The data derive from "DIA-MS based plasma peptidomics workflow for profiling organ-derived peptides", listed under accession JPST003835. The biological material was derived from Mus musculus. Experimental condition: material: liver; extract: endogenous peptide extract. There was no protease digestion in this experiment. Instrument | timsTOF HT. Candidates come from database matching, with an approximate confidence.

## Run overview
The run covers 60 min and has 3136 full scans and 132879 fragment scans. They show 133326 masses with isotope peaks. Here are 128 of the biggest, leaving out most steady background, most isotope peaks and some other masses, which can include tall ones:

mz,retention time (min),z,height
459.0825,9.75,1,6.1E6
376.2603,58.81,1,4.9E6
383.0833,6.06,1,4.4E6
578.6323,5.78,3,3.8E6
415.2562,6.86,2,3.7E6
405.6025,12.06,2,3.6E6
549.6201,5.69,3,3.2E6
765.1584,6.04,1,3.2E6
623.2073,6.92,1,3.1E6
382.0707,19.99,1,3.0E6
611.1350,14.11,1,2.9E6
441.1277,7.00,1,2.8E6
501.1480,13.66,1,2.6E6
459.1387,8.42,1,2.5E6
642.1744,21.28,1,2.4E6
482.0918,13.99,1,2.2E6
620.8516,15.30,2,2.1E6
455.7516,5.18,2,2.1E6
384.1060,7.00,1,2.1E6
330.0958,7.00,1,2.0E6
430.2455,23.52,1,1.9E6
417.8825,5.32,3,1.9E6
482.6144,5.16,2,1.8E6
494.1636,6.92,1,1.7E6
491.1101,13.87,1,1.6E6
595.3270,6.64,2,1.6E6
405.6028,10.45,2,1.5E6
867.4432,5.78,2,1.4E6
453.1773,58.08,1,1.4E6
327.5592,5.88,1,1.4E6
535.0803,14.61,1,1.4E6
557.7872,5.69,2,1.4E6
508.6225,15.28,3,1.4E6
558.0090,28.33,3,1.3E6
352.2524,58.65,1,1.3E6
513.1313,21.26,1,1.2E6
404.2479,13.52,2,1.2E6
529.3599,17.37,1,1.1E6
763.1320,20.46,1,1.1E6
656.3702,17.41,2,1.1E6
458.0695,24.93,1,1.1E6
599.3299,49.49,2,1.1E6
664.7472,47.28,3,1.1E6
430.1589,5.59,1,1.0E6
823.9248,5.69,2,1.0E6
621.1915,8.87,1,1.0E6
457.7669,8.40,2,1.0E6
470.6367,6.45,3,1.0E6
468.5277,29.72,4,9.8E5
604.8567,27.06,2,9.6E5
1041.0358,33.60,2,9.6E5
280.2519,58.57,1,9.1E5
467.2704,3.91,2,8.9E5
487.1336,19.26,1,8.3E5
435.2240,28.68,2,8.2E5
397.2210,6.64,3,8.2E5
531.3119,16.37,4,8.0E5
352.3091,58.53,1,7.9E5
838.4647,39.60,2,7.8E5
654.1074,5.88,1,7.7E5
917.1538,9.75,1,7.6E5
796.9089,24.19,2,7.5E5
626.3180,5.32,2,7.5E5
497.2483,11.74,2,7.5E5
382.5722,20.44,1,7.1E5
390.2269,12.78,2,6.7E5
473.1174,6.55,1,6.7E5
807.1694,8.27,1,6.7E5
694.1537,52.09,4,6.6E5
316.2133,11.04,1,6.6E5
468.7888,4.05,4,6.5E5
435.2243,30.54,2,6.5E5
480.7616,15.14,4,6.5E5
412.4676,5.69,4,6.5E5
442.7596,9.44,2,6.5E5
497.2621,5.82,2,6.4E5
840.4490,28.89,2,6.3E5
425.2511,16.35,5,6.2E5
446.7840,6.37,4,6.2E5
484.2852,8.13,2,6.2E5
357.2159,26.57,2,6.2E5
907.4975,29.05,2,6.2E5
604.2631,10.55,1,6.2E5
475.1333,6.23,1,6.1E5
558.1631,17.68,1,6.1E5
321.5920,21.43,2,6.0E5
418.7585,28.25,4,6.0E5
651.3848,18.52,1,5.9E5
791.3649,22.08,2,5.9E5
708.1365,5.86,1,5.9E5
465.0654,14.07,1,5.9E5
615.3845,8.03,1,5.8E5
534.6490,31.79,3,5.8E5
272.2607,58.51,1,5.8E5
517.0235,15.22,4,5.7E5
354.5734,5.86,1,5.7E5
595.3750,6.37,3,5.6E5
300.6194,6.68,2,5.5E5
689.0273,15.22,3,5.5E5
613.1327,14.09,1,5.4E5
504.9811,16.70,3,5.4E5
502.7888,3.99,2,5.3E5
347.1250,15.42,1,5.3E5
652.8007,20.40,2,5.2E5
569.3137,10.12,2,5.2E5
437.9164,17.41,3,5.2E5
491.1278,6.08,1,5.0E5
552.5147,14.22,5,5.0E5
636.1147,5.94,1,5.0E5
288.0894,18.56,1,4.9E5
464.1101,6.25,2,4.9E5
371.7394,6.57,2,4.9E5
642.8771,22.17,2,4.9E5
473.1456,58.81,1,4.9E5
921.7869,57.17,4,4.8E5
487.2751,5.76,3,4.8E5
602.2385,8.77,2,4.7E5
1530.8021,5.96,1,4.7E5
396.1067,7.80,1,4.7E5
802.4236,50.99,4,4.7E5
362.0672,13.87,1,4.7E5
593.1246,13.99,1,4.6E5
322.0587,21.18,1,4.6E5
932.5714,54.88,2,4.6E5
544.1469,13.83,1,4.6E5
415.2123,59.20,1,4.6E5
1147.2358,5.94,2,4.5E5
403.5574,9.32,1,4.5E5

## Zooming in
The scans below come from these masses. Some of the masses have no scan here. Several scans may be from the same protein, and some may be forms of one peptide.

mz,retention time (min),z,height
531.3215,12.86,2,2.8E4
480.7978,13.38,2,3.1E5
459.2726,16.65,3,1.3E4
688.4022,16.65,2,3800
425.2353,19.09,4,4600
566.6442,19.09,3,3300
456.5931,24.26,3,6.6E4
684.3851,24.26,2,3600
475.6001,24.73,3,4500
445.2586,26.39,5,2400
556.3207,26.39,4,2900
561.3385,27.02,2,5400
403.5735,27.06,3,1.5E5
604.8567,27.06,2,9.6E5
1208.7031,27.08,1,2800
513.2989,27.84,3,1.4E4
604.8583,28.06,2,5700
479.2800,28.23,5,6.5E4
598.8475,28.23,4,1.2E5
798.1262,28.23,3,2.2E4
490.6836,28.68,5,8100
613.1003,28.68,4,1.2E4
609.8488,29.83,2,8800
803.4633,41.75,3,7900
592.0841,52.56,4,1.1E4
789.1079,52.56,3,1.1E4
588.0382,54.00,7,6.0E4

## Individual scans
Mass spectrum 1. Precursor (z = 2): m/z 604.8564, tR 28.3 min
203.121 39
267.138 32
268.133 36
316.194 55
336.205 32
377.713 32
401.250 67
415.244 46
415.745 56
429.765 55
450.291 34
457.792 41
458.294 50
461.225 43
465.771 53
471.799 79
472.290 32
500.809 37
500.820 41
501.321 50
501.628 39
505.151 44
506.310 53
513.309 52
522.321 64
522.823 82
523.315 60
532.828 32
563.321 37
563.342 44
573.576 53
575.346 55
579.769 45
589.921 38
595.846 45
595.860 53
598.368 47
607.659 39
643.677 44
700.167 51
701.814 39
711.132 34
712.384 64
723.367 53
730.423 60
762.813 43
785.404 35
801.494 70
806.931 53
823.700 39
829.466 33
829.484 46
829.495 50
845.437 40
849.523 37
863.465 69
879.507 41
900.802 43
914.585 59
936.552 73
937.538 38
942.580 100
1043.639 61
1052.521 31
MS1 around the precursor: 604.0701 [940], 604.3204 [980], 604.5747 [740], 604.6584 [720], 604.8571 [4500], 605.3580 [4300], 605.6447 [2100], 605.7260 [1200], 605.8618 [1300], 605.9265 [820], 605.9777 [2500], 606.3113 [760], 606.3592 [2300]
Sequence: SGKSIRTVLTF
Posterior probability: 0.99
From: Alcohol dehydrogenase 1 (Adh1, P00329) (or a close relative)
Peak assignments: 267.138 y2, 849.523 y7, 936.552 y8, 532.828 y9(2+), 730.423 b7, 829.484 b8, 415.244 b8(2+), 942.580 b9, 471.799 b9(2+), 1043.639 b10, 522.321 b10(2+), 513.309 b10-H2O(2+), 801.494 a8, 914.585 a9, 595.846 p-H2O(2+), 522.823 b10(2+) 13C

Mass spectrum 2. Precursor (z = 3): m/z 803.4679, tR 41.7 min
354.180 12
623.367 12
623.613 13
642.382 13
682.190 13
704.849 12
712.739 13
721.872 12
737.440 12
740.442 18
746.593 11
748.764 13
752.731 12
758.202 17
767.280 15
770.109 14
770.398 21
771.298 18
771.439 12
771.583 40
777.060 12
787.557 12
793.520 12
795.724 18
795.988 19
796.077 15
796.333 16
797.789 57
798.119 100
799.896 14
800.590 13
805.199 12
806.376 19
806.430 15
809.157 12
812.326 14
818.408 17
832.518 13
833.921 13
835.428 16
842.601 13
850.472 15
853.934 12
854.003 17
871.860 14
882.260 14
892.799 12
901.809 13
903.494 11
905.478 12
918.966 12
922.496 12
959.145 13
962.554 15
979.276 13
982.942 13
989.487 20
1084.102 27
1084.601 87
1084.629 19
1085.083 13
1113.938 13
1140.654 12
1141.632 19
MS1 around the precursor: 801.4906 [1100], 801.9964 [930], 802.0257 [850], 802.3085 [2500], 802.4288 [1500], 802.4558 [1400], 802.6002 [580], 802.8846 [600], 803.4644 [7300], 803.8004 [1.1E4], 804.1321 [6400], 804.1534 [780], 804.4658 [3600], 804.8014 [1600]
Sequence: KINEAFDLLRSGKSIRTVLTF
Posterior probability: 0.60
From: Alcohol dehydrogenase 1 (Adh1, P00329), if the peptide is right
Peak assignments: 795.988 y14(2+), 962.554 y17(2+), 1084.102 y19(2+), 1140.654 y20(2+), 818.408 b7, 771.439 b14-H2O(2+), 797.789 p-NH3(3+), 798.119 p-NH3(3+) 13C

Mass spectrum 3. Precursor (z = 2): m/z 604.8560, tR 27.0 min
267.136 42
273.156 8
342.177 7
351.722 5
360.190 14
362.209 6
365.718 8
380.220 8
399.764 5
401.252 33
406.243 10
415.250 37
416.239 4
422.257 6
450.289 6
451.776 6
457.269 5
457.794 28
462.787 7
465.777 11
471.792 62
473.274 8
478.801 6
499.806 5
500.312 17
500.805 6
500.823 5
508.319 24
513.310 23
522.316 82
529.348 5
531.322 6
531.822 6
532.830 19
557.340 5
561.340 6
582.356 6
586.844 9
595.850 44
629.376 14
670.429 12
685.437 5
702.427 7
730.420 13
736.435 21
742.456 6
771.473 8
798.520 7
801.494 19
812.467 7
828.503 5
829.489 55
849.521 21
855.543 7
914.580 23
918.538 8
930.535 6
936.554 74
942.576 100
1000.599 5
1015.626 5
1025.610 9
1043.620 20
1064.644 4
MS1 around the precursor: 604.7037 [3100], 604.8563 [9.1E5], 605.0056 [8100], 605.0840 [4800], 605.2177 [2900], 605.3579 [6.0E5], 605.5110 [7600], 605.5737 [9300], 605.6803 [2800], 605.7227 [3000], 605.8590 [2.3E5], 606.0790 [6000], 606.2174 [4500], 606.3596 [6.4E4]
Same precursor as scan 1. Recurring here: scan 1's b9, b9(2+), b10, b10(2+), y2, y7, y8 and y9(2+).
Sequence: SGKSIRTVLTF
Posterior probability: 0.99
From: Alcohol dehydrogenase 1 (Adh1, P00329) (or a close relative)
Peak assignments: 267.136 y2, 380.220 y3, 736.435 y6, 849.521 y7, 936.554 y8, 1064.644 y9, 532.830 y9(2+), 561.340 y10(2+), 273.156 b3, 360.190 b4, 473.274 b5, 629.376 b6, 730.420 b7, 365.718 b7(2+), 829.489 b8, 415.250 b8(2+), 942.576 b9, 471.792 b9(2+), 1043.620 b10, 522.316 b10(2+), 362.209 y3-H2O, 918.538 y8-H2O, 342.177 b4-H2O, 812.467 b8-NH3, 406.243 b8-H2O(2+), 462.787 b9-H2O(2+), 1025.610 b10-H2O, 513.310 b10-H2O(2+), 702.427 a7, 801.494 a8, 914.580 a9, 1015.626 a10, 595.850 p-H2O(2+)

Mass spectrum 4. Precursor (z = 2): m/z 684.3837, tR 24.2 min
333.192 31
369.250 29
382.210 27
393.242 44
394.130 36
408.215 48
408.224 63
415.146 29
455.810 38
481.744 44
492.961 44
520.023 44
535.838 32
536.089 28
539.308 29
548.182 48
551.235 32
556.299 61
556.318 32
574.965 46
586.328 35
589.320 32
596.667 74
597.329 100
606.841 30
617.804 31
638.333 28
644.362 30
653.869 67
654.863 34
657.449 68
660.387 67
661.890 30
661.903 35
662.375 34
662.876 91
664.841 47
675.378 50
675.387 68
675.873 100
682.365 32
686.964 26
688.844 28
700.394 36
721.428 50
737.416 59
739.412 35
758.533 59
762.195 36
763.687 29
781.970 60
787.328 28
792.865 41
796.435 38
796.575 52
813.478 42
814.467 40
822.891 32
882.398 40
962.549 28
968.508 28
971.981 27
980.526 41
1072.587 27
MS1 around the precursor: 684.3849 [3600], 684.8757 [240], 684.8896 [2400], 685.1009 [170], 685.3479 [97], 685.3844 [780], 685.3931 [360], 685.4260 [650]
Sequence: RTWKGAIFGGFK
Posterior probability: 0.90
From: Alcohol dehydrogenase 1 (Adh1, P00329)
Peak assignments: 408.224 y4, 739.412 y7, 796.435 y8, 700.394 b6, 813.478 b7, 333.192 y3-H2O, 597.329 y11-H2O(2+), 675.378 p-H2O(2+), 675.873 p-NH3(2+)

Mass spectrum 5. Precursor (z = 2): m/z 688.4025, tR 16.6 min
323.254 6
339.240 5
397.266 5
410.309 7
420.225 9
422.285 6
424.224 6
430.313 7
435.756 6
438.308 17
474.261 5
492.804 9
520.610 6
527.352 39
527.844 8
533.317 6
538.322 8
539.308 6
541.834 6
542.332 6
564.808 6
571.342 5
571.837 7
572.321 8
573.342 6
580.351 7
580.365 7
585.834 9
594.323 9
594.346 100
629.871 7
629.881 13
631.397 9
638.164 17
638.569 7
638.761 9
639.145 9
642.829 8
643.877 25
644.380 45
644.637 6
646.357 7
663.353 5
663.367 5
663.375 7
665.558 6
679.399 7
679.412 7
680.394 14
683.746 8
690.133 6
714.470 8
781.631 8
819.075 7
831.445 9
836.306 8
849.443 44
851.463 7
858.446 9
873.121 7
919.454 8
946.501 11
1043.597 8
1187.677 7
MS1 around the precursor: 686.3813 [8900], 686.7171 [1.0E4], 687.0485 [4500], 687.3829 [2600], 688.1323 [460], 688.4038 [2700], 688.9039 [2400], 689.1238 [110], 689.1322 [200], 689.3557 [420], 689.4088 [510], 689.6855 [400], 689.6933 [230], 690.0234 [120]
Sequence: GFKSKDSVPKLVA
Posterior probability: 0.99
From: Alcohol dehydrogenase 1 (Adh1, P00329)
Peak assignments: 527.352 y5, 1043.597 y10, 420.225 b4, 663.353 b6, 849.443 b8, 946.501 b9, 1187.677 b11, 594.346 b11(2+), 643.877 b12(2+), 831.445 b8-H2O, 585.834 b11-NH3(2+), 679.399 p-H2O(2+), 339.240 internal PKL, 438.308 internal VPKL

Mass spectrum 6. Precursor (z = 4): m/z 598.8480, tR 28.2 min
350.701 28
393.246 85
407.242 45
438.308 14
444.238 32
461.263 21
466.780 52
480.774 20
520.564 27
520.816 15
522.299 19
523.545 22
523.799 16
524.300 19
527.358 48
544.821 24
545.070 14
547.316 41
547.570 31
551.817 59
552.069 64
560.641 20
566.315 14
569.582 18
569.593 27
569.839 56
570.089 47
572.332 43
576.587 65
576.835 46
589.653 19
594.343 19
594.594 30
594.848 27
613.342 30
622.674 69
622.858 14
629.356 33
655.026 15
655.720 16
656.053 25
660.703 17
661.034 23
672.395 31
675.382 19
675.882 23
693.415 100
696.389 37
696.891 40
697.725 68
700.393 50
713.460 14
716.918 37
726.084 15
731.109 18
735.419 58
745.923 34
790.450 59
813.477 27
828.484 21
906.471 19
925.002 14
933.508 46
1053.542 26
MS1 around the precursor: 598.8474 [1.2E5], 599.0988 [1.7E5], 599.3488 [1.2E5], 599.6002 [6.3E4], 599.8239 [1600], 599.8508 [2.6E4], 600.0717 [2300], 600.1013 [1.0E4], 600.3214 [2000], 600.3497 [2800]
Sequence: RTWKGAIFGGFKSKDSVPKLVA
Posterior probability: 0.99
From: Alcohol dehydrogenase 1 (Adh1, P00329)
Peak assignments: 527.358 y5, 713.460 y7, 828.484 y8, 716.918 y14(2+), 790.450 y15(2+), 444.238 b3, 572.332 b4, 629.356 b5, 700.393 b6, 350.701 b6(2+), 813.477 b7, 407.242 b7(2+), 480.774 b8(2+), 675.382 b12(2+), 560.641 b15(3+), 589.653 b16(3+), 933.508 b17(2+), 622.674 b17(3+), 655.026 b18(3+), 697.725 b19(3+), 735.419 b20(3+), 925.002 b17-NH3(2+), 672.395 a6, 594.343 p-H2O(4+), 594.594 p-NH3(4+), 438.308 internal VPKL, 594.848 p-NH3(4+) 13C, 675.882 b12(2+) 13C

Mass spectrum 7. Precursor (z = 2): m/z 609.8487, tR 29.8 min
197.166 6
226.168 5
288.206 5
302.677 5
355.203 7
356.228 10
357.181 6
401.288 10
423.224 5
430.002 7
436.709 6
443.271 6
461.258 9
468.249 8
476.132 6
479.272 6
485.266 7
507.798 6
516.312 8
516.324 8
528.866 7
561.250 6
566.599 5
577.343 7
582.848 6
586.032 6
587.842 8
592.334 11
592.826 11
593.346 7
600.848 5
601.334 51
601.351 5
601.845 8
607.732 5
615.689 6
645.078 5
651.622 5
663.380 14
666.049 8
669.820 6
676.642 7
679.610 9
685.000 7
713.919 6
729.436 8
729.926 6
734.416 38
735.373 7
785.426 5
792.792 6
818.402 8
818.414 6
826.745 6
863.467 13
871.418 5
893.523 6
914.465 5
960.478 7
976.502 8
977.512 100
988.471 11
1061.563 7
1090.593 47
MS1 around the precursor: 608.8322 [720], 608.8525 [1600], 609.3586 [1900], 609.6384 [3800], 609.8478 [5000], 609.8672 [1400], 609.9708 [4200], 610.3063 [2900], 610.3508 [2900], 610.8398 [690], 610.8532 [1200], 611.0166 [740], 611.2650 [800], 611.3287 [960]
Sequence: KINEAFDLLR
Posterior probability: 0.99
From: Alcohol dehydrogenase 1 (Adh1, P00329)
Peak assignments: 288.206 y2, 401.288 y3, 516.312 y4, 663.380 y5, 734.416 y6, 863.467 y7, 977.512 y8, 1090.593 y9, 356.228 b3, 485.266 b4, 818.402 b7, 423.224 y7-H2O(2+), 960.478 y8-NH3, 468.249 b4-NH3, 914.465 b8-NH3, 600.848 p-H2O(2+), 601.334 p-NH3(2+), 601.351 p-H2O(2+) 13C

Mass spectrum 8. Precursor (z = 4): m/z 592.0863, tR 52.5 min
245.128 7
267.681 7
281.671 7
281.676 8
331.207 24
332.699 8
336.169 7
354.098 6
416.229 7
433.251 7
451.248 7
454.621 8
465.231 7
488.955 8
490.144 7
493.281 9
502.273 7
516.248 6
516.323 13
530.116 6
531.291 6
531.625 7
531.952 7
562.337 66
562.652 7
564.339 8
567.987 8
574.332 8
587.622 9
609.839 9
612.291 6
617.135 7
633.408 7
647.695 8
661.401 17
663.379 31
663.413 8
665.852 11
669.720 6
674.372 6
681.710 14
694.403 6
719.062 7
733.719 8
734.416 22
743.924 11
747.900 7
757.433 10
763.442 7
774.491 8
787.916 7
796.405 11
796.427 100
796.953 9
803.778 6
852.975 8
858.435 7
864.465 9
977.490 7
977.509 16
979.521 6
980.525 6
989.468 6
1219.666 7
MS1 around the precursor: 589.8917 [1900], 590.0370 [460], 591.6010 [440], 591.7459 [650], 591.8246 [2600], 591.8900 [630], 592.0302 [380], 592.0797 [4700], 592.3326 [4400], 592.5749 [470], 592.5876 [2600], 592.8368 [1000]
Compared with scan 7, this peptide measures about 1146.63 Da heavier. Recurring here: scan 7's y4, y5, y6 and y8.
Sequence: PLITHVLPFEKINEAFDLLR
Posterior probability: 0.99
From: Alcohol dehydrogenase 1 (Adh1, P00329)
Peak assignments: 516.323 y4, 663.379 y5, 734.416 y6, 977.509 y8, 609.839 y10(2+), 674.372 y11(2+), 747.900 y12(2+), 796.427 y13(2+), 531.291 y13(3+), 852.975 y14(2+), 647.695 y16(3+), 719.062 y18(3+), 562.337 b5, 281.671 b5(2+), 661.401 b6, 331.207 b6(2+), 774.491 b7, 574.332 b10(2+), 665.852 y11-NH3(2+), 787.916 y13-NH3(2+), 633.408 a6, 245.128 internal PF, 531.625 y13(3+) 13C

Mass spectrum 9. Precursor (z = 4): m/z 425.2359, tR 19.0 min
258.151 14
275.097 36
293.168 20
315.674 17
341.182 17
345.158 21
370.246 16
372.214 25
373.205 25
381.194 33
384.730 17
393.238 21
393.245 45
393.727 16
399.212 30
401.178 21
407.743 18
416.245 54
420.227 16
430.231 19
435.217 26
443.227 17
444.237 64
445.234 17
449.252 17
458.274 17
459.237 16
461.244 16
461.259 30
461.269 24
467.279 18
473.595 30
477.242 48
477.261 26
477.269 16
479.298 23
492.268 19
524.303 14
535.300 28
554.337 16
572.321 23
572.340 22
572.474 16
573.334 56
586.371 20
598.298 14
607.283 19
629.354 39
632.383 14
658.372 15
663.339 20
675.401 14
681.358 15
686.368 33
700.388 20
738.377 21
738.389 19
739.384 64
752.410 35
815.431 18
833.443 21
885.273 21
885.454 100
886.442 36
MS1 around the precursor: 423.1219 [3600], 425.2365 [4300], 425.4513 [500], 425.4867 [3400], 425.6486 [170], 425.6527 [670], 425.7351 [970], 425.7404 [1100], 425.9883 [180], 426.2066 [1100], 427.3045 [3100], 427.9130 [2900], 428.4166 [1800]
Relative to scan 6, this peptide measures about 694.45 Da lighter. Shared peaks include scan 6's b3, b4, b5 and b6. Shifted by that mass, divided by the ion's charge: that scan's y15(2+) to 443.227 (y8(2+) here).
Sequence: RTWKGAIFGGFKSKD
Posterior probability: 0.99
From: Alcohol dehydrogenase 1 (Adh1, P00329)
Peak assignments: 477.269 y4, 681.358 y6, 341.182 y6(2+), 738.377 y7, 885.454 y8, 443.227 y8(2+), 258.151 b2, 444.237 b3, 572.321 b4, 629.354 b5, 700.388 b6, 663.339 y6-H2O, 416.245 a3, 370.246 internal KGAI, 420.227 internal GFKS

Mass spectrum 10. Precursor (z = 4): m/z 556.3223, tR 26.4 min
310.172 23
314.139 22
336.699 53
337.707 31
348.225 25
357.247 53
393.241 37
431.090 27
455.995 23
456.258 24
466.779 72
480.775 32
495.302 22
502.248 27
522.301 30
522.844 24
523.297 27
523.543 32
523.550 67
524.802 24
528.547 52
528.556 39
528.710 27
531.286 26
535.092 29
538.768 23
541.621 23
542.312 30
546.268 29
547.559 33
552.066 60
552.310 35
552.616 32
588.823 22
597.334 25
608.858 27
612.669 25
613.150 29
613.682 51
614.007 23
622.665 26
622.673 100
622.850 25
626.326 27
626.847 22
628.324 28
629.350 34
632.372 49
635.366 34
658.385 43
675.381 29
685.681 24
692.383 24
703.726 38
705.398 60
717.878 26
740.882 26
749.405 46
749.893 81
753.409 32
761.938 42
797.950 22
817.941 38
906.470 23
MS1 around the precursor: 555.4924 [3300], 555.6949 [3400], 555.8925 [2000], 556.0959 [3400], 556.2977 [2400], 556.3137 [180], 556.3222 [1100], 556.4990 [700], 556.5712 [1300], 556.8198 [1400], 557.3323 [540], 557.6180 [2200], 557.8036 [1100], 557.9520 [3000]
Relative to scan 6, this peptide measures about 170.10 Da lighter. Recurring here: scan 6's b5, b8(2+), b12(2+) and b17(3+). Moved by the same mass, divided by the ion's charge: scan 6's y5 to 357.247 (y3 here), y8 to 658.385 (y6 here), y15(2+) to 705.398 (y13(2+) here).
Sequence: RTWKGAIFGGFKSKDSVPKL
Posterior probability: 0.90
From: Alcohol dehydrogenase 1 (Adh1, P00329)
Peak assignments: 357.247 y3, 658.385 y6, 705.398 y13(2+), 761.938 y14(2+), 629.350 b5, 480.775 b8(2+), 675.381 b12(2+), 522.301 b14(3+), 622.673 b17(3+), 622.850 y12-H2O(2+), 753.409 y14-NH3(2+), 552.066 p-NH3(4+)

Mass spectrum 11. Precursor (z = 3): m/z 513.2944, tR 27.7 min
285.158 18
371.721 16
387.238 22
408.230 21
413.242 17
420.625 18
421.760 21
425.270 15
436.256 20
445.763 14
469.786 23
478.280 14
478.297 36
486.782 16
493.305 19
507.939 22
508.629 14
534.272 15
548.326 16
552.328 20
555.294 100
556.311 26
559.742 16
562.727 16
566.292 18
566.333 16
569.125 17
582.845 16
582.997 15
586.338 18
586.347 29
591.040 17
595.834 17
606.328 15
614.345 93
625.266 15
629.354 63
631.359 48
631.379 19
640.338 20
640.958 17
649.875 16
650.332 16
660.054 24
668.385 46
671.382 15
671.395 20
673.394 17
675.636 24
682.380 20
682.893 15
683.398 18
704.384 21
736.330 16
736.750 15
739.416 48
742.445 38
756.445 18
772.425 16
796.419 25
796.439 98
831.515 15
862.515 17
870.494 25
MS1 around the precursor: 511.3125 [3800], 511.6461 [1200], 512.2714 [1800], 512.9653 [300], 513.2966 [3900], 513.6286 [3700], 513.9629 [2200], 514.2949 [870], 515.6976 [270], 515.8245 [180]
Against scan 4, the neutral mass is about 170.11 Da heavier. The peaks in common include scan 4's y4, y7 and y8. Shifted by that mass: that scan's b6 to 870.494 (b8 here).
Sequence: LGRTWKGAIFGGFK
Posterior probability: 0.99
From: Alcohol dehydrogenase 1 (Adh1, P00329)
Peak assignments: 408.230 y4, 555.294 y5, 668.385 y6, 739.416 y7, 796.439 y8, 606.328 y11(2+), 614.345 b5, 742.445 b6, 371.721 b6(2+), 870.494 b8, 704.384 y13-NH3(2+), 586.347 a5

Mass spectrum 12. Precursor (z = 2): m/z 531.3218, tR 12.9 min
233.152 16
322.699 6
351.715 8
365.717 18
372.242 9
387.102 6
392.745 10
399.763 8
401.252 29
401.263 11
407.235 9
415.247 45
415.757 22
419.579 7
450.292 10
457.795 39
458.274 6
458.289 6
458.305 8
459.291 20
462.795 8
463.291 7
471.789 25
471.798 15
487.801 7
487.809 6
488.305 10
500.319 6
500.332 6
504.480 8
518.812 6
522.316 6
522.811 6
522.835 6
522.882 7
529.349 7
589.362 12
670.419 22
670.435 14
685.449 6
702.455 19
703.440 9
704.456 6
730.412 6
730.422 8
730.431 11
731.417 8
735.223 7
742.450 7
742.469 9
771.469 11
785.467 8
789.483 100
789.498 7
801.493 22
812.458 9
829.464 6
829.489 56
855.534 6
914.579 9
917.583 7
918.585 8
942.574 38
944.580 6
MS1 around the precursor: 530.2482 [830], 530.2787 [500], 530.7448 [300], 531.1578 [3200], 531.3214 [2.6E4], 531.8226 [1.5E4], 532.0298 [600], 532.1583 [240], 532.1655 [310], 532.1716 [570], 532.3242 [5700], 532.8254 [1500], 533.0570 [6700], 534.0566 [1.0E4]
Against scan 3, the neutral mass is about 147.07 Da lighter. Shared peaks include that scan's b7, b7(2+), b8, b8(2+), b9 and b9(2+). Shifted by that mass: that scan's y3 to 233.152 (y2 here), y6 to 589.362 (y5 here), y7 to 702.455 (y6 here), y8 to 789.483 (y7 here), y9 to 917.583 (y8 here).
Sequence: SGKSIRTVLT
Posterior probability: 0.99
From: Alcohol dehydrogenase 1 (Adh1, P00329) (or a close relative)
Peak assignments: 233.152 y2, 589.362 y5, 702.455 y6, 789.483 y7, 917.583 y8, 459.291 y8(2+), 487.801 y9(2+), 730.422 b7, 365.717 b7(2+), 829.489 b8, 415.247 b8(2+), 942.574 b9, 471.789 b9(2+), 771.469 y7-H2O, 450.292 y8-H2O(2+), 812.458 b8-NH3, 801.493 a8, 914.579 a9, 522.316 p-H2O(2+), 522.811 p-NH3(2+), 458.274 internal SIRT

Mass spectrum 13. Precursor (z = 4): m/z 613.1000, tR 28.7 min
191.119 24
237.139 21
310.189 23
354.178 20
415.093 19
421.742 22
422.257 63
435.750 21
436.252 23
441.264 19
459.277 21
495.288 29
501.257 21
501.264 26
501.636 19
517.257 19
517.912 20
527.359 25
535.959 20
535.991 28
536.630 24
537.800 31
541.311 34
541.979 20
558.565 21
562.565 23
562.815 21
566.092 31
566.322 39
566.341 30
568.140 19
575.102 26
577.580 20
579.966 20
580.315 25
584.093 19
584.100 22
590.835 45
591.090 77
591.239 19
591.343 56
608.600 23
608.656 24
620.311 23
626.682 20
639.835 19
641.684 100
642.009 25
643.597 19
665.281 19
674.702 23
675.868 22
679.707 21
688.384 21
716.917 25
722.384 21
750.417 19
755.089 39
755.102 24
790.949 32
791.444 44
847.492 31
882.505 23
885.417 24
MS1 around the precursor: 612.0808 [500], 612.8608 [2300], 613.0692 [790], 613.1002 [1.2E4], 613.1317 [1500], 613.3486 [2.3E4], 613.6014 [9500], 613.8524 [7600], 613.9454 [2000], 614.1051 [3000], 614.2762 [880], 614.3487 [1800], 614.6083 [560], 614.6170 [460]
Compared with scan 6, the neutral mass is about 57.01 Da heavier. Recurring here: scan 6's y5 and y14(2+). Shifted by that mass, divided by the ion's charge: that scan's b3 to 501.257 (b4 here), b7(2+) to 435.750 (b8(2+) here), b16(3+) to 608.656 (b17(3+) here), b17(3+) to 641.684 (b18(3+) here).
Sequence: GRTWKGAIFGGFKSKDSVPKLVA
Posterior probability: 0.90
From: Alcohol dehydrogenase 1 (Adh1, P00329)
Peak assignments: 527.359 y5, 459.277 y13(3+), 716.917 y14(2+), 882.505 y17(2+), 501.257 b4, 435.750 b8(2+), 537.800 b10(2+), 639.835 b12(2+), 541.311 b15(3+), 608.656 b17(3+), 641.684 b18(3+), 608.600 p-H2O(4+), 436.252 b8(2+) 13C

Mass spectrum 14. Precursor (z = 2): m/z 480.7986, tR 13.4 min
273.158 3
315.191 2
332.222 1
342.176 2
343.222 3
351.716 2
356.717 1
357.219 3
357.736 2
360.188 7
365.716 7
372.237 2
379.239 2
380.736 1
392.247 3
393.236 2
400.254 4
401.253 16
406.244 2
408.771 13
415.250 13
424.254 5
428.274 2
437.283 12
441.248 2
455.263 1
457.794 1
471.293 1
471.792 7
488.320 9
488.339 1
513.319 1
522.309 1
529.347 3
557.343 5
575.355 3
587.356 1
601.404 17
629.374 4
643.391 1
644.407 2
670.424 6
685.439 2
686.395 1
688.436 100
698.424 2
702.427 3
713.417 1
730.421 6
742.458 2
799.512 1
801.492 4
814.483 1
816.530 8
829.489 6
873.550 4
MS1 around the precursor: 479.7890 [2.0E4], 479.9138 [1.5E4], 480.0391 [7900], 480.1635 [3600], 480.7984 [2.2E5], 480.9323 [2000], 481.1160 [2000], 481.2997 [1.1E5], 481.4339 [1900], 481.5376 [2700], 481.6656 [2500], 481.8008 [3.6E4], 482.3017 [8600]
Relative to scan 12, the neutral mass is about 101.05 Da lighter. Shared peaks include that scan's b7, b7(2+), b8 and b8(2+). Shifted by that mass, divided by the ion's charge: scan 12's y5 to 488.320 (y4 here), y6 to 601.404 (y5 here), y7 to 688.436 (y6 here), y8 to 816.530 (y7 here), y8(2+) to 408.771 (y7(2+) here).
Sequence: SGKSIRTVL
Posterior probability: 0.99
From: Alcohol dehydrogenase 1 (Adh1, P00329) (or a close relative)
Peak assignments: 332.222 y3, 488.320 y4, 601.404 y5, 688.436 y6, 816.530 y7, 408.771 y7(2+), 873.550 y8, 437.283 y8(2+), 273.158 b3, 360.188 b4, 629.374 b6, 315.191 b6(2+), 730.421 b7, 365.716 b7(2+), 829.489 b8, 415.250 b8(2+), 471.293 y4-NH3, 670.424 y6-H2O, 799.512 y7-NH3, 400.254 y7-NH3(2+), 428.274 y8-H2O(2+), 342.176 b4-H2O, 455.263 b5-H2O, 406.244 b8-H2O(2+), 702.427 a7, 801.492 a8, 471.792 p-H2O(2+)

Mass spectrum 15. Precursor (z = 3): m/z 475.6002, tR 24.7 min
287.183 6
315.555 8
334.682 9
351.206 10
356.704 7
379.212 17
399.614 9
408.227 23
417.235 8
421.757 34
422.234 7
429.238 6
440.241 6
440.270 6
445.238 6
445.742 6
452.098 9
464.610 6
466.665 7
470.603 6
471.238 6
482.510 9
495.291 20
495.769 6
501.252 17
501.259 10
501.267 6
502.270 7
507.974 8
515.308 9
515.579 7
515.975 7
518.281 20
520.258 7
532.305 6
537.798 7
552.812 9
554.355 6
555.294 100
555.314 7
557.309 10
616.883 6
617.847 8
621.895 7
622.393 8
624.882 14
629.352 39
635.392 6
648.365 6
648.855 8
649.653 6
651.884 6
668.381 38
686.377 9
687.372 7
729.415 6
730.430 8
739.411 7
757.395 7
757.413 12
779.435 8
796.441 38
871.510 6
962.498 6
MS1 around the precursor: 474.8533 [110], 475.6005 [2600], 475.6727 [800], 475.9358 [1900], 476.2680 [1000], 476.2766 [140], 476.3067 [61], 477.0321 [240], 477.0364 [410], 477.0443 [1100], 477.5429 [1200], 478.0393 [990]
Against scan 4, this peptide measures about 57.03 Da heavier. Shared peaks include that scan's y4, y7 and y8. Moved by the same mass: scan 4's b6 to 757.413 (b7 here).
Sequence: GRTWKGAIFGGFK
Posterior probability: 0.99
From: Alcohol dehydrogenase 1 (Adh1, P00329)
Peak assignments: 351.206 y3, 408.227 y4, 555.294 y5, 668.381 y6, 739.411 y7, 796.441 y8, 501.259 b4, 629.352 b5, 686.377 b6, 757.413 b7, 379.212 b7(2+), 537.798 b10(2+), 334.682 b6-H2O(2+), 557.309 b11-H2O(2+), 287.183 a3, 729.415 a7

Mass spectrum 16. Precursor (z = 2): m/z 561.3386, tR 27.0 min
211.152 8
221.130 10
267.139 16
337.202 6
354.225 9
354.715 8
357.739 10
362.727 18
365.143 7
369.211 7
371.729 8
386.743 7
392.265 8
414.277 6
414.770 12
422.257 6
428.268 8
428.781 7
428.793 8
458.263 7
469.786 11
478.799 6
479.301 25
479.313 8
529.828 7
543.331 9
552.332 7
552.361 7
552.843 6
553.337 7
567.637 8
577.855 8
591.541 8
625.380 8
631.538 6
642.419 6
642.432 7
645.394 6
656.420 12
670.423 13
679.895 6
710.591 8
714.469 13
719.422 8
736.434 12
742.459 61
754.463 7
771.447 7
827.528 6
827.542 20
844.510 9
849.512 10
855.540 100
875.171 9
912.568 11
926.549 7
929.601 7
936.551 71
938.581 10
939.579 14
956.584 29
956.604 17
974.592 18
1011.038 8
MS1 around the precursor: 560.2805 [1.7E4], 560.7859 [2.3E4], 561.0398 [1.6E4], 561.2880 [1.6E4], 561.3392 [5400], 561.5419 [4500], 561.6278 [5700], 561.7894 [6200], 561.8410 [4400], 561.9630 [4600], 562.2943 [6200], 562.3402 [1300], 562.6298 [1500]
Relative to scan 3, this peptide measures about 87.03 Da lighter. Recurring here: scan 3's y2, y6, y7 and y8. Moved by the same mass, divided by the ion's charge: that scan's b8 to 742.459 (b7 here), b8(2+) to 371.729 (b7(2+) here), b9 to 855.540 (b8 here), b9(2+) to 428.268 (b8(2+) here), b10 to 956.584 (b9 here).
Sequence: GKSIRTVLTF
Posterior probability: 0.99
From: Alcohol dehydrogenase 1 (Adh1, P00329) (or a close relative)
Peak assignments: 267.139 y2, 736.434 y6, 849.512 y7, 936.551 y8, 742.459 b7, 371.729 b7(2+), 855.540 b8, 428.268 b8(2+), 956.584 b9, 478.799 b9(2+), 719.422 y6-NH3, 369.211 b4-NH3, 625.380 b6-H2O, 362.727 b7-H2O(2+), 938.581 b9-H2O, 939.579 b9-NH3, 469.786 b9-H2O(2+), 827.542 a8, 552.332 p-H2O(2+)

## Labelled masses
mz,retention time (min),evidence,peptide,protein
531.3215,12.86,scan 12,SGKSIRTVLT,Adh1 (or a close relative)
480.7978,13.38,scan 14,SGKSIRTVL,Adh1 (or a close relative)
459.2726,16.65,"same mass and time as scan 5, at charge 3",GFKSKDSVPKLVA,Adh1
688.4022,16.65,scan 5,GFKSKDSVPKLVA,Adh1
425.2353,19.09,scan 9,RTWKGAIFGGFKSKD,Adh1
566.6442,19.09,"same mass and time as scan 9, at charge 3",RTWKGAIFGGFKSKD,Adh1
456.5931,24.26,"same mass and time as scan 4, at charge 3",RTWKGAIFGGFK,Adh1
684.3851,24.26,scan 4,RTWKGAIFGGFK,Adh1
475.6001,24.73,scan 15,GRTWKGAIFGGFK,Adh1
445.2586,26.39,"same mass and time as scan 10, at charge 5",RTWKGAIFGGFKSKDSVPKL,Adh1
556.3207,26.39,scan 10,RTWKGAIFGGFKSKDSVPKL,Adh1
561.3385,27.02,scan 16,GKSIRTVLTF,Adh1 (or a close relative)
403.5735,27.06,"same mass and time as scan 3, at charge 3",SGKSIRTVLTF,Adh1 (or a close relative)
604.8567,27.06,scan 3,SGKSIRTVLTF,Adh1 (or a close relative)
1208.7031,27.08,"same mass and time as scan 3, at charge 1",SGKSIRTVLTF,Adh1 (or a close relative)
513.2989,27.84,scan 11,LGRTWKGAIFGGFK,Adh1
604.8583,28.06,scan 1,SGKSIRTVLTF,Adh1 (or a close relative)
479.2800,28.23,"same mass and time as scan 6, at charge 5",RTWKGAIFGGFKSKDSVPKLVA,Adh1
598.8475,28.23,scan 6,RTWKGAIFGGFKSKDSVPKLVA,Adh1
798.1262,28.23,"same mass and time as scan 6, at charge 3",RTWKGAIFGGFKSKDSVPKLVA,Adh1
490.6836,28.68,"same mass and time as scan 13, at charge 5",GRTWKGAIFGGFKSKDSVPKLVA,Adh1
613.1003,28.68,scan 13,GRTWKGAIFGGFKSKDSVPKLVA,Adh1
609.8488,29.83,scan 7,KINEAFDLLR,Adh1
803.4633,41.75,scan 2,KINEAFDLLRSGKSIRTVLTF (uncertain),"Adh1, if the peptide is right"
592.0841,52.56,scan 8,PLITHVLPFEKINEAFDLLR,Adh1
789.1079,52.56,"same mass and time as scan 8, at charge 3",PLITHVLPFEKINEAFDLLR,Adh1
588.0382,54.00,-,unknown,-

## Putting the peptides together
- Scans 1, 3, 4, 5, 6, 7, 8, 9, 10, 11, 12, 13, 14, 15 and 16: 14 peptides of Alcohol dehydrogenase 1 (Adh1, P00329). These scans cover residues 311-334 and 345-375 of its 375 residues. 4 of the peptides could also come from a close relative. Scan 2 may belong here too.